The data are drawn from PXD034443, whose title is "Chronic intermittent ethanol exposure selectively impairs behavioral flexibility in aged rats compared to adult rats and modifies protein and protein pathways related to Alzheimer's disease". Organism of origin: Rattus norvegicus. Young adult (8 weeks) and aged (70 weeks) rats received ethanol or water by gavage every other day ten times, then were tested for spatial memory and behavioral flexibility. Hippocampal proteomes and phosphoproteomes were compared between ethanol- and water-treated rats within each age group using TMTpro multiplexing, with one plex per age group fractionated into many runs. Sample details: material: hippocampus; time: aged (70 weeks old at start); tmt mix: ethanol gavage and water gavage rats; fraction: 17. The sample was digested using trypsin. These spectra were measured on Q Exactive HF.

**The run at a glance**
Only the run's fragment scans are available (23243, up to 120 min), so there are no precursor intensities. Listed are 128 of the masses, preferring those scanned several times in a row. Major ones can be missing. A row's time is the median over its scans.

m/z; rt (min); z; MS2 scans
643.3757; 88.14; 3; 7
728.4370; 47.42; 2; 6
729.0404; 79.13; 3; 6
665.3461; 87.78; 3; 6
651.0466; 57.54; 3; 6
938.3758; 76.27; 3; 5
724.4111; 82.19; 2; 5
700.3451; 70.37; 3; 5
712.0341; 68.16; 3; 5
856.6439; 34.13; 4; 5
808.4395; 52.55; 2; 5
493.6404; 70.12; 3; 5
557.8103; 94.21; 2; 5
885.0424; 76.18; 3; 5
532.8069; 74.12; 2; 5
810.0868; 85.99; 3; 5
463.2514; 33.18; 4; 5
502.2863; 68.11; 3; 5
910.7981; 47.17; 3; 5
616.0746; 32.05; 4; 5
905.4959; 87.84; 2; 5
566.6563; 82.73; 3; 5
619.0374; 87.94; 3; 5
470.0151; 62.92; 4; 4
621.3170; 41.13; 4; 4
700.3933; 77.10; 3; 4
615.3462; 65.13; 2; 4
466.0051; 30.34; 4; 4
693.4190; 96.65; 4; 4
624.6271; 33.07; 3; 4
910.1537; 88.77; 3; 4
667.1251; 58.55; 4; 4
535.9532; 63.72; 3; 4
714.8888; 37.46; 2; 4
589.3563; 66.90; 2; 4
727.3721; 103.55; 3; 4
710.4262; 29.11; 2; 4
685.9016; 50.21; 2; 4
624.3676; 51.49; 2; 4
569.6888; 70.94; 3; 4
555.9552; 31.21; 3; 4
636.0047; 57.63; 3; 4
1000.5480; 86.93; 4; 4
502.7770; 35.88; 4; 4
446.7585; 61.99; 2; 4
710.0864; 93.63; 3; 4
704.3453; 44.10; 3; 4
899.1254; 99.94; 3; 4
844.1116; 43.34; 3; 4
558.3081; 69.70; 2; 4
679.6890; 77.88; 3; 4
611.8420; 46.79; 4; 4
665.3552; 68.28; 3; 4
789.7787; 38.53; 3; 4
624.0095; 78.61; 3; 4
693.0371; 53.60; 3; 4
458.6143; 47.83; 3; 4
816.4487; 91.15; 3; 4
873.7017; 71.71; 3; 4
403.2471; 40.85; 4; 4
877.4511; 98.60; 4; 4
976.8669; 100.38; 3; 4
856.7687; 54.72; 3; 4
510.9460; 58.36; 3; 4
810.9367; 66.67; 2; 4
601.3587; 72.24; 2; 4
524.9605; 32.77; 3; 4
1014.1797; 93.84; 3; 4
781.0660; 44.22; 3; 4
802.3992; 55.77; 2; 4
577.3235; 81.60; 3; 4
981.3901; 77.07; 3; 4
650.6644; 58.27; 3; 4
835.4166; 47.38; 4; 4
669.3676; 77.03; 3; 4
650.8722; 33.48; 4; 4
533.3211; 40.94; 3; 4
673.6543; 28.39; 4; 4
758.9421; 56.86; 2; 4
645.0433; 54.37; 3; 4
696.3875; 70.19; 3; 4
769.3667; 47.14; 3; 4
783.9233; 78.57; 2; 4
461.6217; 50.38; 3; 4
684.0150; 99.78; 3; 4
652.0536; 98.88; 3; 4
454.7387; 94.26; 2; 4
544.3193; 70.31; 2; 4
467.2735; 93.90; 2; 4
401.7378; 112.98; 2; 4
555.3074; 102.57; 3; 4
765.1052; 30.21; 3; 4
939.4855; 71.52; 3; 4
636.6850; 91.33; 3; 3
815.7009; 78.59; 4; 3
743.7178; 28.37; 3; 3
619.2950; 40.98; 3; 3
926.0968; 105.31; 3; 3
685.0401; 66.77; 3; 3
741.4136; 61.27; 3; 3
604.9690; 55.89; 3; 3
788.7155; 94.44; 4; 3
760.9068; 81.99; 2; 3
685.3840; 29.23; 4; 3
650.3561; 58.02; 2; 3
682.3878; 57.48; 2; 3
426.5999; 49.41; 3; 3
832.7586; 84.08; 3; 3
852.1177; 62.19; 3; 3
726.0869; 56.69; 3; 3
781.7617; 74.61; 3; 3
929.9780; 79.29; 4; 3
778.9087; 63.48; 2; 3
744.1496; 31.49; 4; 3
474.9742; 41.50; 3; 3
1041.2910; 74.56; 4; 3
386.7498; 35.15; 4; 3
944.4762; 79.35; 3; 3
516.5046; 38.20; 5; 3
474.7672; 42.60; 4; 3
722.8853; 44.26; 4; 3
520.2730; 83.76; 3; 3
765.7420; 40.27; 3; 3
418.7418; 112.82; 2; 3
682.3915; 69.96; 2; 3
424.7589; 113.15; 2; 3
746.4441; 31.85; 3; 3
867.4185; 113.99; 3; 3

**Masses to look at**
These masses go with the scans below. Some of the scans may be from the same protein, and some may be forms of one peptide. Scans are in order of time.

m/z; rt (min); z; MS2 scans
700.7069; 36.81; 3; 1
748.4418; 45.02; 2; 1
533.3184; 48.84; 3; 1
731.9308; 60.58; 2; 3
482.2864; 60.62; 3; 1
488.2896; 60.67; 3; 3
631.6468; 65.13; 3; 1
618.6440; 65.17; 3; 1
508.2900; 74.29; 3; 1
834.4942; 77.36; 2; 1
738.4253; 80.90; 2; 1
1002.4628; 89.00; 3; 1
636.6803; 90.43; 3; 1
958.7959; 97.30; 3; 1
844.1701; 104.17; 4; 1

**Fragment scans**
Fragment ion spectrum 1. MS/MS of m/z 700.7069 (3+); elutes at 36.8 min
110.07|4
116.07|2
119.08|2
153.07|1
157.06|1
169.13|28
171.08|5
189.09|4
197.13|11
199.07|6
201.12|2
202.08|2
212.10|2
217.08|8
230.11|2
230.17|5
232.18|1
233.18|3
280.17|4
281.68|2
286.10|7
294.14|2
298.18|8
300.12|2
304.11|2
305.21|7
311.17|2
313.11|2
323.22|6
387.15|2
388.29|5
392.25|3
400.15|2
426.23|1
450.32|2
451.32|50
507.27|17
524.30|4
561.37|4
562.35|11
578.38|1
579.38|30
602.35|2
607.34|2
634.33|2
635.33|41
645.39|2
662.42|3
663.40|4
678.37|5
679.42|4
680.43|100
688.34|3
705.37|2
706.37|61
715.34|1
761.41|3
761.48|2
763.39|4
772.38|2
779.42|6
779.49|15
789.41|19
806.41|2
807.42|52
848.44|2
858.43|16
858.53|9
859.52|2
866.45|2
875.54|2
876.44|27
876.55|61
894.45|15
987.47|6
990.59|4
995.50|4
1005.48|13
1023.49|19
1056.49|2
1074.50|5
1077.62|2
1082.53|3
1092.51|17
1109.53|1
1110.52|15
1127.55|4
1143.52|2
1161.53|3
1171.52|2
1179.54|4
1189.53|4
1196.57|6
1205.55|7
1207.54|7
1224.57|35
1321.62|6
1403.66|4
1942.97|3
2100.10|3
Labelled peaks: 451.32 y1; 579.38 y2; 680.43 y3; 779.49 y4; 876.55 y5; 990.59 y6; 1077.62 y7; 392.25 b1; 507.27 b2; 635.33 b3; 706.37 b4; 807.42 b5; 894.45 b6; 1023.49 b7; 1110.52 b8; 1224.57 b9; 1321.62 b10; 561.37 y2-H2O; 562.35 y2-NH3; 281.68 y2-NH3 2+; 662.42 y3-H2O; 663.40 y3-NH3; 761.48 y4-H2O; 858.53 y5-H2O; 859.52 y5-NH3; 789.41 b5-H2O; 876.44 b6-H2O; 1005.48 b7-H2O; 1092.51 b8-H2O; 1207.54 b9-NH3; 1403.66 b11-NH3; 607.34 a3; 678.37 a4; 779.42 a5; 866.45 a6; 995.50 a7; 1082.53 a8; 1196.57 a9; 2100.10 parent; 169.13 internal PV-CO; 171.08 internal TS-H2O; 189.09 internal TS; 197.13 internal PV; 199.07 internal SE-H2O; 201.12 internal VT; 202.08 internal SN; 212.10 internal NP; 217.08 internal SE; 230.11 internal TQ; 280.17 internal PVT-H2O; 286.10 internal SES-H2O; 298.18 internal PVT; 304.11 internal SES; 311.17 internal NPV; 426.23 internal PVTQ; 305.21 cleaved tag
Top candidate: [+304.2071]-SDQATSESNPVTQK[+304.2071]
Estimated probability: 0.99
Protein: Zinc finger ZZ-type and EF-hand domain containing 1 (Zzef1, D3ZG78)

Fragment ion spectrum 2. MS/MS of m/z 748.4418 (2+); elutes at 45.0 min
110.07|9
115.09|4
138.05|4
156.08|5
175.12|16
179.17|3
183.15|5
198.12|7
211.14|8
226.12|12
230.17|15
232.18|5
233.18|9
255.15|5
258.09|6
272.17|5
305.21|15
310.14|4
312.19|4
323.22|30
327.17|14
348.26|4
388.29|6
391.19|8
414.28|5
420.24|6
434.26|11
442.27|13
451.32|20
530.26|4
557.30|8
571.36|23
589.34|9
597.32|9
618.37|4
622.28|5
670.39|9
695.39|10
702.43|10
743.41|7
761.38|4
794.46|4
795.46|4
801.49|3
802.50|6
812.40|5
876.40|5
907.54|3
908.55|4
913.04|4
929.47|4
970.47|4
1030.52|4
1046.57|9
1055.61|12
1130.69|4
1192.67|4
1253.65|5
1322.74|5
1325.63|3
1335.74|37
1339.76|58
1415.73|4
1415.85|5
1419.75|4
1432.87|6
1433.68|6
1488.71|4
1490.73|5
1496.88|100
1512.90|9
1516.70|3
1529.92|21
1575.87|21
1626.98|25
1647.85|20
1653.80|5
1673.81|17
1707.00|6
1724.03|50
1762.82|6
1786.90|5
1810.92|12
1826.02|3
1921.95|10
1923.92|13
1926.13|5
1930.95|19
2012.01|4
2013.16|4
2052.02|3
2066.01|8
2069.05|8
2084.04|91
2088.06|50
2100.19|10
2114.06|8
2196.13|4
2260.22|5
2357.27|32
Labelled peaks: 451.32 y1; 695.39 y3; 794.46 y4; 907.54 y5; 442.27 b1; 589.34 b2; 702.43 b3; 801.49 b4; 414.28 a1; 110.07 H immonium; 305.21 cleaved tag
Top candidate: [+304.2071]-HFLVEDK[+304.2071]
Estimated probability: 0.90
Protein: SEC24 homolog C, COPII coat complex component (Sec24c, A0A0G2K626)

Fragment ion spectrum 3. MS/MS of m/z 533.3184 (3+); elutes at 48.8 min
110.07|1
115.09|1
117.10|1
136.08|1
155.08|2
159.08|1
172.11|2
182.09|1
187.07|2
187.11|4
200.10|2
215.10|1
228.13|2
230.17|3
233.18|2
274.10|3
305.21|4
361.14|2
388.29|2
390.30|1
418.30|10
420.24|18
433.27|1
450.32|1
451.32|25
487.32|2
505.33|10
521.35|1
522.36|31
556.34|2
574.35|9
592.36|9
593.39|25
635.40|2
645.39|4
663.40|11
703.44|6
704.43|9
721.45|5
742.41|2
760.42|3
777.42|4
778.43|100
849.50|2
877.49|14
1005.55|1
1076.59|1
Labelled peaks: 451.32 y1; 522.36 y2; 593.39 y3; 721.45 y4; 418.30 b1; 505.33 b2; 592.36 b3; 663.40 b4; 778.43 b5; 877.49 b6; 1005.55 b7; 1076.59 b8; 703.44 y4-H2O; 704.43 y4-NH3; 487.32 b2-H2O; 574.35 b3-H2O; 645.39 b4-H2O; 760.42 b5-H2O; 390.30 a1; 635.40 a4; 849.50 a6; 159.08 internal SA; 172.11 internal QA-CO; 187.07 internal AD; 187.11 internal DV-CO; 200.10 internal QA; 215.10 internal DV; 228.13 internal VQ; 274.10 internal SAD; 361.14 internal SSAD; 305.21 cleaved tag
Top candidate: [+304.2071]-LSSADVQAAK[+304.2071]
Estimated probability: 0.99
Protein: Cytochrome b-c1 complex subunit 2, mitochondrial (Uqcrc2, P32551)

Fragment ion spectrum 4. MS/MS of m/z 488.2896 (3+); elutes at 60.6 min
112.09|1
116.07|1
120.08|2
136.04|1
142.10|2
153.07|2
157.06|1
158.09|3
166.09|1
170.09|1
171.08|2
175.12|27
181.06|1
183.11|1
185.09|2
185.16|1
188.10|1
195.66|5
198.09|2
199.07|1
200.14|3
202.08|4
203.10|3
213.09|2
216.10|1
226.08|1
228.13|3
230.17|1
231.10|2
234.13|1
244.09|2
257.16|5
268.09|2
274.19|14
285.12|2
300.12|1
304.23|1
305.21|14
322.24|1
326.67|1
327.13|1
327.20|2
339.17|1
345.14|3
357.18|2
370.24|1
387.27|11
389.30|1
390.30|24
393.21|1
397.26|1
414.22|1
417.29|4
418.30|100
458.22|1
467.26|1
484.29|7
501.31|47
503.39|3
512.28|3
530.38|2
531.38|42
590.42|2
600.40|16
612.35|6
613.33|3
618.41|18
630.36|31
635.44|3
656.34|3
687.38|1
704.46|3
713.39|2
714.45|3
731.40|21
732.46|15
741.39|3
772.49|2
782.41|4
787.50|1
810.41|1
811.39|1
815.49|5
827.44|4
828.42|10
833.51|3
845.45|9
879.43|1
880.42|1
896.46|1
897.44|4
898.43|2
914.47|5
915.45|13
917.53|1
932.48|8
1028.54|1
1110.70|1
Labelled peaks: 175.12 y1; 274.19 y2; 387.27 y3; 501.31 y4; 630.36 y5; 731.40 y6; 845.45 y7; 932.48 y8; 418.30 b1; 531.38 b2; 618.41 b3; 732.46 b4; 833.51 b5; 158.09 y1-NH3; 257.16 y2-NH3; 370.24 y3-NH3; 484.29 y4-NH3; 612.35 y5-H2O; 613.33 y5-NH3; 713.39 y6-H2O; 827.44 y7-H2O; 828.42 y7-NH3; 414.22 y7-H2O 2+; 914.47 y8-H2O; 915.45 y8-NH3; 1028.54 y9-NH3; 600.40 b3-H2O; 714.45 b4-H2O; 815.49 b5-H2O; 390.30 a1; 503.39 a2; 590.42 a3; 704.46 a4; 188.10 internal NT-CO; 198.09 internal NT-H2O; 200.14 internal NL-CO; 202.08 internal SN; 203.10 internal TE-CO; 213.09 internal TE-H2O; 216.10 internal NT; 226.08 internal EN-H2O; 228.13 internal NL; 231.10 internal TE; 244.09 internal EN; 327.13 internal NTE-H2O; 327.20 internal NLV; 339.17 internal ENL-H2O; 345.14 internal NTE; 357.18 internal ENL; 458.22 internal TENL; 112.09 R-NH3 immonium; 305.21 cleaved tag
Top candidate: [+304.2071]-IISNTENLVR
Estimated probability: 0.99
Protein: Phosphoserine aminotransferase (Psat1, A0A0G2KAC0)

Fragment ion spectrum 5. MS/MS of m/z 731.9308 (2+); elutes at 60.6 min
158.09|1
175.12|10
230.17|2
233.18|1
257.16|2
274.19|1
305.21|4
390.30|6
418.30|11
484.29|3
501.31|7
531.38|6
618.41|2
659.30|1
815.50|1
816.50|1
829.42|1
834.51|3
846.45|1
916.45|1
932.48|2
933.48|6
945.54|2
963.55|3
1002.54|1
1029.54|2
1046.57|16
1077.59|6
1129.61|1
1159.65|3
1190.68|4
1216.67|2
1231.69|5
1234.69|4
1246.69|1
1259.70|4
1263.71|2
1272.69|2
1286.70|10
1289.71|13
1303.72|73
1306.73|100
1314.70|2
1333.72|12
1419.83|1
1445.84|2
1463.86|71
Same neutral mass as scan 4, at another charge and at about the same time. Recurring here: that scan's b1, b2, b3, y1, y2, y4 and y8.
Labelled peaks: 175.12 y1; 274.19 y2; 501.31 y4; 932.48 y8; 418.30 b1; 531.38 b2; 618.41 b3; 158.09 y1-NH3; 257.16 y2-NH3; 484.29 y4-NH3; 815.50 b5-H2O; 390.30 a1; 305.21 cleaved tag
Top candidate: [+304.2071]-IISNTENLVR
Estimated probability: 0.90
Protein: Phosphoserine aminotransferase (Psat1, A0A0G2KAC0)

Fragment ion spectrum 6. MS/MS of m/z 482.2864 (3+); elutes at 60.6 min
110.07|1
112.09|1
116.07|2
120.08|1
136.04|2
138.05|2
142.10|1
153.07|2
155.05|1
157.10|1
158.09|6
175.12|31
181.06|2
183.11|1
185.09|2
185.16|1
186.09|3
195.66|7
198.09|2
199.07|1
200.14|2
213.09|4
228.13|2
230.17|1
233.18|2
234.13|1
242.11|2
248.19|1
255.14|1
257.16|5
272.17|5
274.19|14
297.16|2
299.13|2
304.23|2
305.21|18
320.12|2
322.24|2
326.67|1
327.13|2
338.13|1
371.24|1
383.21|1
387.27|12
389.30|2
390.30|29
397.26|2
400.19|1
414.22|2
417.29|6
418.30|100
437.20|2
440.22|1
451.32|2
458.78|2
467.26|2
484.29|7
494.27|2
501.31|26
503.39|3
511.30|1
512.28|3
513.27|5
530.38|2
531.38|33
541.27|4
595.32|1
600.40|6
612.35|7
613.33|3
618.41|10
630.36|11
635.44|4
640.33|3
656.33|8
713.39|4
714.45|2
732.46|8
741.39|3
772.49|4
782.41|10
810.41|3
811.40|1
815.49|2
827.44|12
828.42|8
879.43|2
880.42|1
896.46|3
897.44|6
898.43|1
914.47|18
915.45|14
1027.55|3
Relative to scan 4, the neutral mass is about 18.01 Da lighter. Shared peaks include that scan's b2, b3, b4, y1, y2, y3, y4 and y5. Shifted by that mass: scan 4's b5 to 815.49, y6 to 713.39, y7 to 827.44, y8 to 914.47.
Labelled peaks: 175.12 y1; 274.19 y2; 387.27 y3; 501.31 y4; 630.36 y5; 713.39 y6; 827.44 y7; 414.22 y7 2+; 914.47 y8; 1027.55 y9; 418.30 b1; 531.38 b2; 618.41 b3; 732.46 b4; 815.49 b5; 158.09 y1-NH3; 257.16 y2-NH3; 484.29 y4-NH3; 612.35 y5-H2O; 613.33 y5-NH3; 810.41 y7-NH3; 896.46 y8-H2O; 897.44 y8-NH3; 600.40 b3-H2O; 714.45 b4-H2O; 390.30 a1; 503.39 a2; 185.09 internal T[-18.0106]E-CO; 198.09 internal NT[-18.0106]; 200.14 internal NL-CO; 213.09 internal T[-18.0106]E; 228.13 internal NL; 327.13 internal NT[-18.0106]E; 440.22 internal T[-18.0106]ENL; 112.09 R-NH3 immonium; 305.21 cleaved tag
Top candidate: [+304.2071]-IISNT[-18.0106]ENLVR
Estimated probability: 0.85
Competing matches: [+304.2071]-IISNTE[-18.0106]NLVR (0.05)
Protein: Phosphoserine aminotransferase (Psat1, A0A0G2KAC0)

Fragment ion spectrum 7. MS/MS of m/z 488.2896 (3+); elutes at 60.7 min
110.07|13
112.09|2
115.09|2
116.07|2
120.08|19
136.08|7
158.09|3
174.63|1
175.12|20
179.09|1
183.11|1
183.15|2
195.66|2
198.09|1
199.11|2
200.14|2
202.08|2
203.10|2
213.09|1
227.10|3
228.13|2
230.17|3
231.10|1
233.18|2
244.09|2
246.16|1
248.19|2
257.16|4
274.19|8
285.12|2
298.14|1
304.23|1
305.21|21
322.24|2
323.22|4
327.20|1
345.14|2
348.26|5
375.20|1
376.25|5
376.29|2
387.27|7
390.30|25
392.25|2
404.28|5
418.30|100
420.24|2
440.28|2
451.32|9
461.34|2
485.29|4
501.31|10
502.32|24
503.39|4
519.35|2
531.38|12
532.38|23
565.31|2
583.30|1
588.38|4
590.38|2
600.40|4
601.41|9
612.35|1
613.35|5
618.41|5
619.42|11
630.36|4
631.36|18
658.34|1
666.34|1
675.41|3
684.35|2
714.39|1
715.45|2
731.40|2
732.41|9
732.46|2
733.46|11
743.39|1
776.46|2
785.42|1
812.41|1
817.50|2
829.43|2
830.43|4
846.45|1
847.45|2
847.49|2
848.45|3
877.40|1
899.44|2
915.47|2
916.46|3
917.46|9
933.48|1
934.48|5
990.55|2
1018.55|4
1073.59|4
Same precursor as scan 4 and at about the same time. Recurring here: scan 4's b3, b4, y1, y2, y3, y4, y5 and y6.
Labelled peaks: 175.12 y1; 274.19 y2; 387.27 y3; 501.31 y4; 630.36 y5; 731.40 y6; 418.30 b1; 531.38 b2; 618.41 b3; 732.46 b4; 158.09 y1-NH3; 257.16 y2-NH3; 612.35 y5-H2O; 600.40 b3-H2O; 390.30 a1; 503.39 a2; 327.20 internal NLV; 345.14 internal NTE; 112.09 R-NH3 immonium; 305.21 cleaved tag
Top candidate: [+304.2071]-IISNTENLVR
Estimated probability: 0.99
Protein: Phosphoserine aminotransferase (Psat1, A0A0G2KAC0)

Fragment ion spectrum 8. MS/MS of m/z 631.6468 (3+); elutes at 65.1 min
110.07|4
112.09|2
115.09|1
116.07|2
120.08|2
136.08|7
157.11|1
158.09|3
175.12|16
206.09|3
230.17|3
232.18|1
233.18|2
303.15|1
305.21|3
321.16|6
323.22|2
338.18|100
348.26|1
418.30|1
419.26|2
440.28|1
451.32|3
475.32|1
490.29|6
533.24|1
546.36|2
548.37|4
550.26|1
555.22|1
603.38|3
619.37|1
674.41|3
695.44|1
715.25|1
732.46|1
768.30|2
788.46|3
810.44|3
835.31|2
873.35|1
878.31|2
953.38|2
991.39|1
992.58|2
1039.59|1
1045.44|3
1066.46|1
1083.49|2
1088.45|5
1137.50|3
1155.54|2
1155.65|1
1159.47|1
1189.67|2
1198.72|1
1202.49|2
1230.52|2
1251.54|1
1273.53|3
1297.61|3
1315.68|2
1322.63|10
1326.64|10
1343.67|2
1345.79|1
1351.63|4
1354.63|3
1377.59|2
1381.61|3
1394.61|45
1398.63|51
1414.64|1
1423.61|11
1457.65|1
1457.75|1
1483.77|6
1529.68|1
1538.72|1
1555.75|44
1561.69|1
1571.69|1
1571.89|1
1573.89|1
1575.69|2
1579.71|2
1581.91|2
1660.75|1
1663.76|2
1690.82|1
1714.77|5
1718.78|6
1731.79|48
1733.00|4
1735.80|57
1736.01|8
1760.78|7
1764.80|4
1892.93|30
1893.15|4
Labelled peaks: -
Top candidate: no confident match

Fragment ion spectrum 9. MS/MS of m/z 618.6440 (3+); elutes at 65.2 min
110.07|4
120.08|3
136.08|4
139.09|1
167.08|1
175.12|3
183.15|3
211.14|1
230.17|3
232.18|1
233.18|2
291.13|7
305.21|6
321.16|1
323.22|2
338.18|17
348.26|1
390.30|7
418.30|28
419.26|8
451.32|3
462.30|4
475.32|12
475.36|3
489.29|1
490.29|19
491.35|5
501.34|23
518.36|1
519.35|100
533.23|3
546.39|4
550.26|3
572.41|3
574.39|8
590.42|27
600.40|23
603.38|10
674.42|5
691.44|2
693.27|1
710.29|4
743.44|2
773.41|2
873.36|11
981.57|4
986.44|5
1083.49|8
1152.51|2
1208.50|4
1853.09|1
Labelled peaks: 175.12 y1; 338.18 y2; 550.26 y4; 710.29 y5; 873.36 y6; 986.44 y7; 1083.49 y8; 419.26 b1; 490.29 b2; 603.38 b3; 674.42 b4; 981.57 b7; 321.16 y2-NH3; 533.23 y4-NH3; 693.27 y5-NH3; 462.30 a2; 136.08 Y immonium; 305.21 cleaved tag
Top candidate: [+304.2071]-NALAN[-17.0265]PLYC[+57.0215]PDYR
Estimated probability: 0.90
Protein: Cytochrome b-c1 complex subunit 2, mitochondrial (Uqcrc2, P32551)

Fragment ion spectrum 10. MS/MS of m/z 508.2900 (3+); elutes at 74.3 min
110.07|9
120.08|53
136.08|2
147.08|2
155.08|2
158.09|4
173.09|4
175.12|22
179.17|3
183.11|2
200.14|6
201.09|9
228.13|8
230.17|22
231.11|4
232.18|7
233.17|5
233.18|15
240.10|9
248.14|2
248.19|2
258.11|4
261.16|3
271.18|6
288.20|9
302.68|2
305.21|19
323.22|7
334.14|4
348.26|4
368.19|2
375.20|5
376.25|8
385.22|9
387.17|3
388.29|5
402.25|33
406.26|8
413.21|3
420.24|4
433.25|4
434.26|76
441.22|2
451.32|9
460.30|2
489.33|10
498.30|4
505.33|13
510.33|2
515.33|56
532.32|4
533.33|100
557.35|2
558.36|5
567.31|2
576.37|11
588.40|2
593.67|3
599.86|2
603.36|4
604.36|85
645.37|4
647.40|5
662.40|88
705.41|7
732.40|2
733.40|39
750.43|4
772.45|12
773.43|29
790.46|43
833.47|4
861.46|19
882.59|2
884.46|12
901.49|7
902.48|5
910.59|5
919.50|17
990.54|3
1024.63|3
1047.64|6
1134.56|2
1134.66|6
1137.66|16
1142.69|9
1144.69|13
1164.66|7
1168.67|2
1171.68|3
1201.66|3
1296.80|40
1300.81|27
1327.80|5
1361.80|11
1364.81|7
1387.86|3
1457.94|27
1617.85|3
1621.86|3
Labelled peaks: 175.12 y1; 288.20 y2; 402.25 y3; 515.33 y4; 662.40 y5; 790.46 y6; 919.50 y7; 990.54 y8; 434.26 b1; 533.33 b2; 604.36 b3; 733.40 b4; 861.46 b5; 158.09 y1-NH3; 271.18 y2-NH3; 385.22 y3-NH3; 498.30 y4-NH3; 645.37 y5-NH3; 773.43 y6-NH3; 901.49 y7-H2O; 902.48 y7-NH3; 406.26 a1; 505.33 a2; 576.37 a3; 705.41 a4; 833.47 a5; 173.09 internal AE-CO; 200.14 internal LN-CO; 201.09 internal AE; 228.13 internal LN; 233.17 internal FL-CO; 240.10 internal EQ-H2O; 258.11 internal EQ; 261.16 internal FL; 375.20 internal FLN; 120.08 F immonium; 305.21 cleaved tag
Top candidate: [+304.2071]-EVAEQFLNIR
Estimated probability: 0.99
Protein: Cytochrome b-c1 complex subunit 2, mitochondrial (Uqcrc2, P32551)

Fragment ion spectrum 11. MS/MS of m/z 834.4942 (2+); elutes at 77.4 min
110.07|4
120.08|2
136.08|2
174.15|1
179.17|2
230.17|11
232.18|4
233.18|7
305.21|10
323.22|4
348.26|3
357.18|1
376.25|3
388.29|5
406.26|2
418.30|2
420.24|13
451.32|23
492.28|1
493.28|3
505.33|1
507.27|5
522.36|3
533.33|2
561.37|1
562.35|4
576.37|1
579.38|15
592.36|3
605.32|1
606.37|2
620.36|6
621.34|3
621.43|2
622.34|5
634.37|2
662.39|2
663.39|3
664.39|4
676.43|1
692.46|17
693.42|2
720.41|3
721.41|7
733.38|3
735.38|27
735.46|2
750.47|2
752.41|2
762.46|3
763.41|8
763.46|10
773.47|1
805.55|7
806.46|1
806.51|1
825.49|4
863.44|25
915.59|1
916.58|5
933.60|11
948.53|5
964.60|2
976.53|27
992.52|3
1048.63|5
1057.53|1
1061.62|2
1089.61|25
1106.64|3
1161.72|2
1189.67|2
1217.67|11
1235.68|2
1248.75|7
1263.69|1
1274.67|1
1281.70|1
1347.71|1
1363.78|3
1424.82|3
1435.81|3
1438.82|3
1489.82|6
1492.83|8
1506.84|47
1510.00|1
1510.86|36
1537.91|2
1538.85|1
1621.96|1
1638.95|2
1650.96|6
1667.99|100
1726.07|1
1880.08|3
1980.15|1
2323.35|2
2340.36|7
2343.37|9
Labelled peaks: 451.32 y1; 579.38 y2; 692.46 y3; 805.55 y4; 933.60 y5; 1048.63 y6; 1161.72 y7; 1248.75 y8; 420.24 b1; 507.27 b2; 620.36 b3; 735.38 b4; 863.44 b5; 976.53 b6; 1089.61 b7; 1217.67 b8; 561.37 y2-H2O; 562.35 y2-NH3; 916.58 y5-NH3; 592.36 a3; 948.53 a6; 1061.62 a7; 1189.67 a8; 825.49 parent-H2O 2+; 1667.99 parent; 357.18 internal LDQ; 305.21 cleaved tag
Top candidate: [+304.2071]-DSLDQLLQK[+304.2071]
Estimated probability: 0.99
Protein: Zinc finger ZZ-type and EF-hand domain containing 1 (Zzef1, D3ZG78)

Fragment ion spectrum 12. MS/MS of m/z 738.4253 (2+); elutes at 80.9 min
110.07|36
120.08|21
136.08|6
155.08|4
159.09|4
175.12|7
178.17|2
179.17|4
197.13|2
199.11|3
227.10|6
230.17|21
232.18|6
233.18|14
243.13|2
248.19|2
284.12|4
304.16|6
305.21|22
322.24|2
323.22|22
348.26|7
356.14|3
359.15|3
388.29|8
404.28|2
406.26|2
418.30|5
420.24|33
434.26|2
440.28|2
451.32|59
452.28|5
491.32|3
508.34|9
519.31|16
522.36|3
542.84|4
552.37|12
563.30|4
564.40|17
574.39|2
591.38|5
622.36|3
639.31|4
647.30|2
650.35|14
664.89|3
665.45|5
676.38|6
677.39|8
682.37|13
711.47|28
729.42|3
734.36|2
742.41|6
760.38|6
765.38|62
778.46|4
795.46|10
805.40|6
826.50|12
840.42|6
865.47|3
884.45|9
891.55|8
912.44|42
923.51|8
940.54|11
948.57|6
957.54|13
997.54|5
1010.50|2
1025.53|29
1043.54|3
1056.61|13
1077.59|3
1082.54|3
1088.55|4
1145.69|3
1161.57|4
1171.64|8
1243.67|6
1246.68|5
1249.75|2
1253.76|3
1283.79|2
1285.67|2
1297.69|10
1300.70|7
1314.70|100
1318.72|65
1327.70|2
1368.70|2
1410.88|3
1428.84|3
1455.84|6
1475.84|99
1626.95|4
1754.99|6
Labelled peaks: 451.32 y1; 564.40 y2; 711.47 y3; 826.50 y4; 957.54 y5; 1056.61 y6; 420.24 b1; 519.31 b2; 650.35 b3; 765.38 b4; 912.44 b5; 1025.53 b6; 491.32 a2; 622.36 a3; 884.45 a5; 997.54 a6; 729.42 parent-H2O 2+; 1475.84 parent; 120.08 F immonium; 305.21 cleaved tag
Top candidate: [+304.2071]-DVMDFIK[+304.2071]
Estimated probability: 0.99
Protein: Zinc finger ZZ-type and EF-hand domain containing 1 (Zzef1, D3ZG78)

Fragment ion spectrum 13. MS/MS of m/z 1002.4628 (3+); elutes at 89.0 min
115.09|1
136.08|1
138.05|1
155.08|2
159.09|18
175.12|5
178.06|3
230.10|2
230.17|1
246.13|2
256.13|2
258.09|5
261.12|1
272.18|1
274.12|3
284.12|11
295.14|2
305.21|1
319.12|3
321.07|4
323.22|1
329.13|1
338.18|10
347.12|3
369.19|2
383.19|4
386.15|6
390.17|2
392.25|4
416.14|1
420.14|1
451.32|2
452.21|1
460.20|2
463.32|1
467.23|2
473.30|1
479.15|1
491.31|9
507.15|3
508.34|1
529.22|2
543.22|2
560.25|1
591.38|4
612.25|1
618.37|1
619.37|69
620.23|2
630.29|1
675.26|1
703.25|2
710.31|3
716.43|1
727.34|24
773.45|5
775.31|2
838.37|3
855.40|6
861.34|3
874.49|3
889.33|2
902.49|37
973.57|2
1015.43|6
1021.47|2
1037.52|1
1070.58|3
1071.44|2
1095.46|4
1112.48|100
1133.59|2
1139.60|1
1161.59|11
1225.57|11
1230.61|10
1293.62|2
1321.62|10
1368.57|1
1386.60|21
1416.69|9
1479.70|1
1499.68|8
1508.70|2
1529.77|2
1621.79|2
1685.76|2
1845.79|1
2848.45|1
Labelled peaks: 175.12 y1; 338.18 y2; 467.23 y3; 630.29 y4; 727.34 y5; 855.40 y6; 1015.43 y7; 1112.48 y8; 1225.57 y9; 392.25 b1; 491.31 b2; 619.37 b3; 716.43 b4; 773.45 b5; 902.49 b6; 1161.59 b8; 1321.62 b9; 710.31 y5-NH3; 838.37 y6-NH3; 1095.46 y8-NH3; 1368.57 y10-NH3; 473.30 b2-H2O; 463.32 a2; 591.38 a3; 874.49 a6; 1133.59 a8; 1293.62 a9; 155.08 internal PG; 230.10 internal PC[+57.0215]-CO; 258.09 internal PC[+57.0215]; 261.12 internal PY; 284.12 internal PGE; 319.12 internal C[+57.0215]W-CO; 321.07 internal C[+57.0215]C[+57.0215]; 347.12 internal C[+57.0215]W; 383.19 internal PGEV; 386.15 internal PC[+57.0215]Q; 390.17 internal PYE; 420.14 internal VC[+57.0215]C[+57.0215]; 460.20 internal C[+57.0215]WL; 507.15 internal C[+57.0215]C[+57.0215]W; 543.22 internal PGEVC[+57.0215]; 620.23 internal C[+57.0215]C[+57.0215]WL; 703.25 internal PGEVC[+57.0215]C[+57.0215]; 775.31 internal PC[+57.0215]QPYE; 136.08 Y immonium; 159.09 W immonium; 305.21 cleaved tag
Top candidate: [+304.2071]-SVQPGEVC[+57.0215]C[+57.0215]WLC[+57.0215]IPC[+57.0215]QPYEYR
Estimated probability: 0.99
Protein: Metabotropic glutamate receptor 2 (Grm2, P31421)

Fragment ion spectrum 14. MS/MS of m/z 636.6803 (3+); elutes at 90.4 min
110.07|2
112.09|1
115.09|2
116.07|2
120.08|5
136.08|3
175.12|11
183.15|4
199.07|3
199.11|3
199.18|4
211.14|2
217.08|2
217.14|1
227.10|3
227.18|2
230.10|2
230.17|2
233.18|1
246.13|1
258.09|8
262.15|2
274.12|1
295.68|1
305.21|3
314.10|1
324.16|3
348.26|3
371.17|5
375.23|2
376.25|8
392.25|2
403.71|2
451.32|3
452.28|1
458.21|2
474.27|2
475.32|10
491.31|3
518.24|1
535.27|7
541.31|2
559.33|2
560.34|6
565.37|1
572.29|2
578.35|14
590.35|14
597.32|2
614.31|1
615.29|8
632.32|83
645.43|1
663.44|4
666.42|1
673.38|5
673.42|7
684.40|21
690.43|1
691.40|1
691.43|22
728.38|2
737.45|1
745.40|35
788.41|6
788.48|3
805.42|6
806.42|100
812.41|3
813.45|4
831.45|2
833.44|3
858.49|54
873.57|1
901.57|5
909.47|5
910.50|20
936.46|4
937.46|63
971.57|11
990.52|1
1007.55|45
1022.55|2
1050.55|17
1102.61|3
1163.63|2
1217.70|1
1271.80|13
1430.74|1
Labelled peaks: 175.12 y1; 262.15 y2; 375.23 y3; 535.27 y4; 632.32 y5; 745.40 y6; 858.49 y7; 971.57 y8; 1102.61 y9; 376.25 b1; 475.32 b2; 590.35 b3; 691.40 b4; 806.42 b5; 937.46 b6; 1050.55 b7; 1163.63 b8; 518.24 y4-NH3; 614.31 y5-H2O; 615.29 y5-NH3; 728.38 y6-NH3; 673.38 b4-H2O; 788.41 b5-H2O; 348.26 a1; 909.47 a6; 1022.55 a7; 183.15 internal LP-CO; 199.07 internal DT-H2O; 199.18 internal II-CO; 211.14 internal LP; 217.08 internal DT; 227.18 internal II; 230.10 internal PC[+57.0215]-CO; 246.13 internal C[+57.0215]L-CO; 258.09 internal PC[+57.0215]; 274.12 internal C[+57.0215]L; 371.17 internal LPC[+57.0215]; 458.21 internal PC[+57.0215]LS; 112.09 R-NH3 immonium; 305.21 cleaved tag
Top candidate: [+304.2071]-AVDTDMIILPC[+57.0215]LSR
Estimated probability: 0.99
Protein: Zinc finger ZZ-type and EF-hand domain containing 1 (Zzef1, D3ZG78)

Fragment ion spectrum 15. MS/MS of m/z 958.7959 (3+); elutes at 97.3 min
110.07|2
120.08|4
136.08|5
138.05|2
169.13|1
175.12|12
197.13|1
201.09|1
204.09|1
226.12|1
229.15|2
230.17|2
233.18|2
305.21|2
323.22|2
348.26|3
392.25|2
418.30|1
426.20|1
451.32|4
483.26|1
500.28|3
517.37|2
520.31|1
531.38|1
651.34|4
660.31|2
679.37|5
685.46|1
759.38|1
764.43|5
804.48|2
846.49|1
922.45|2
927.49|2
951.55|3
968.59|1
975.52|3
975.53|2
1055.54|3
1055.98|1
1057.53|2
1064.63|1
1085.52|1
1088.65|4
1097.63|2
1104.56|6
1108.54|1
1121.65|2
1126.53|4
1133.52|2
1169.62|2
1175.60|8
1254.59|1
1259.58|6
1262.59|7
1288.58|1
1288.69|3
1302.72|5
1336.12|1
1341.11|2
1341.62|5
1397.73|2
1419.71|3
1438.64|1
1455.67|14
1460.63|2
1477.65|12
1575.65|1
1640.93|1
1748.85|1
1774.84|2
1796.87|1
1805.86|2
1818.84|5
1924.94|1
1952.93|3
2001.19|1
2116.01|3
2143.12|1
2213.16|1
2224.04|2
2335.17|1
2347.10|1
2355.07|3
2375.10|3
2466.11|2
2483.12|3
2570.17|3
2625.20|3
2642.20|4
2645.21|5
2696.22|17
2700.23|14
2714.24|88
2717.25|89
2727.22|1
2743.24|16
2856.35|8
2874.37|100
Labelled peaks: 175.12 y1; 500.28 y4; 660.31 y5; 759.38 y6; 922.45 y7; 1126.53 y9; 1254.59 y10; 1341.62 y11; 1455.67 y12; 1818.84 y15; 1055.98 y17 2+; 2224.04 y18; 2355.07 y19; 2483.12 y20; 392.25 b1; 520.31 b2; 651.34 b3; 764.43 b4; 927.49 b5; 1169.62 b7; 1419.71 b9; 1748.85 b12; 1805.86 b13; 1952.93 b14; 2116.01 b15; 2375.10 b17; 483.26 y4-NH3; 1438.64 y12-NH3; 1575.65 y13-NH3; 2466.11 y20-NH3; 1924.94 a14; 2347.10 a17; 2874.37 parent; 120.08 F immonium; 136.08 Y immonium; 305.21 cleaved tag
Top candidate: [+304.2071]-SQMIYEIIDNSQGFYVC[+57.0215]PVER and a sodium ion in place of a proton (+21.982 Da), position not fixed by the fragments
Estimated probability: 0.90
Protein: Phosphoserine aminotransferase (Psat1, A0A0G2KAC0)

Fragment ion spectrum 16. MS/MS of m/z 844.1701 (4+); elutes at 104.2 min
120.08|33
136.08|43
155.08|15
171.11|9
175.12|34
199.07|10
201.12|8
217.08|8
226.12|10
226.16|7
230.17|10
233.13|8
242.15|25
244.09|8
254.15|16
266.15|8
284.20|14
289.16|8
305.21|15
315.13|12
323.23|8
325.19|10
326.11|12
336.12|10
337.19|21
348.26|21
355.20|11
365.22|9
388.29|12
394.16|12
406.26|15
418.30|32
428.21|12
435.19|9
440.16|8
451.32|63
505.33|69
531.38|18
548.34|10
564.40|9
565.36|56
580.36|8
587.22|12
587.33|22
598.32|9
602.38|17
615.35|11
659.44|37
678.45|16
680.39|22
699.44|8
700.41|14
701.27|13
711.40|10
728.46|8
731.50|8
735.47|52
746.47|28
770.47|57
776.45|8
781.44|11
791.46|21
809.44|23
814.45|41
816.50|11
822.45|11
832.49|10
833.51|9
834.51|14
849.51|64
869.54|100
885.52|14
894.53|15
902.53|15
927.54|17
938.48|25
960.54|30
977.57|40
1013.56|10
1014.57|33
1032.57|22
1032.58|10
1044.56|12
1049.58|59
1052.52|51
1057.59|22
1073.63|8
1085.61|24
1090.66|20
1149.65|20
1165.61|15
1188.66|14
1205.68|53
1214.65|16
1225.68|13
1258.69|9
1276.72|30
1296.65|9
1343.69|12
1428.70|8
Labelled peaks: 175.12 y1; 326.11 y2; 440.16 y3; 587.22 y4; 701.27 y5; 418.30 b1; 565.36 b2; 680.39 b3; 809.44 b4; 938.48 b5; 1052.52 b6; 1165.61 b7; 781.44 a4; 120.08 F immonium; 305.21 cleaved tag
Top candidate: [+304.2071]-IFDEENILSELNDPLREEIVNFNC[+47.9847]R
Estimated probability: 0.90
Protein: Potassium/sodium hyperpolarization-activated cyclic nucleotide-gated channel 1 (Hcn1, Q9JKB0)

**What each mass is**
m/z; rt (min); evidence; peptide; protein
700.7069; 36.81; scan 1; [+304.2071]-SDQATSESNPVTQK[+304.2071]; Zzef1
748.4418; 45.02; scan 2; [+304.2071]-HFLVEDK[+304.2071]; Sec24c
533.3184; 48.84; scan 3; [+304.2071]-LSSADVQAAK[+304.2071]; Uqcrc2
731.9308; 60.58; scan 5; [+304.2071]-IISNTENLVR; Psat1
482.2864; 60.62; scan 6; [+304.2071]-IISNT[-18.0106]ENLVR (site uncertain); Psat1
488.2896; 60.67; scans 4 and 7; [+304.2071]-IISNTENLVR; Psat1
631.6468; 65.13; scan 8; no label; -
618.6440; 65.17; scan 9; [+304.2071]-NALAN[-17.0265]PLYC[+57.0215]PDYR; Uqcrc2
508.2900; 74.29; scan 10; [+304.2071]-EVAEQFLNIR; Uqcrc2
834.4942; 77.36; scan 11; [+304.2071]-DSLDQLLQK[+304.2071]; Zzef1
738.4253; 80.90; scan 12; [+304.2071]-DVMDFIK[+304.2071]; Zzef1
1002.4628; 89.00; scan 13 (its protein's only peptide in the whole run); [+304.2071]-SVQPGEVC[+57.0215]C[+57.0215]WLC[+57.0215]IPC[+57.0215]QPYEYR; Grm2 (rests on one peptide)
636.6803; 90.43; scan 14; [+304.2071]-AVDTDMIILPC[+57.0215]LSR; Zzef1
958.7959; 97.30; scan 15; [+304.2071]-SQMIYEIIDNSQGFYVC[+57.0215]PVER and a sodium ion in place of a proton (+21.982 Da), position not fixed by the fragments; Psat1
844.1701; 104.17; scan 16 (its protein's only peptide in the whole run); [+304.2071]-IFDEENILSELNDPLREEIVNFNC[+47.9847]R; Hcn1 (rests on one peptide)

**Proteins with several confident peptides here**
- Scans 1, 11, 12 and 14: 4 peptides of Zinc finger ZZ-type and EF-hand domain containing 1 (Zzef1, D3ZG78). These scans cover residues 221-229, 1557-1563, 2540-2553 and 2557-2570 of its 2965 residues.
- Scans 3, 9 and 10: 3 peptides of Cytochrome b-c1 complex subunit 2, mitochondrial (Uqcrc2, P32551). These scans cover residues 183-195, 231-240 and 365-374 of its 452 residues.
- Scans 4, 5, 6, 7 and 15: 2 peptides of Phosphoserine aminotransferase (Psat1, A0A0G2KAC0). These scans cover residues 52-61 and 275-295 of its 370 residues.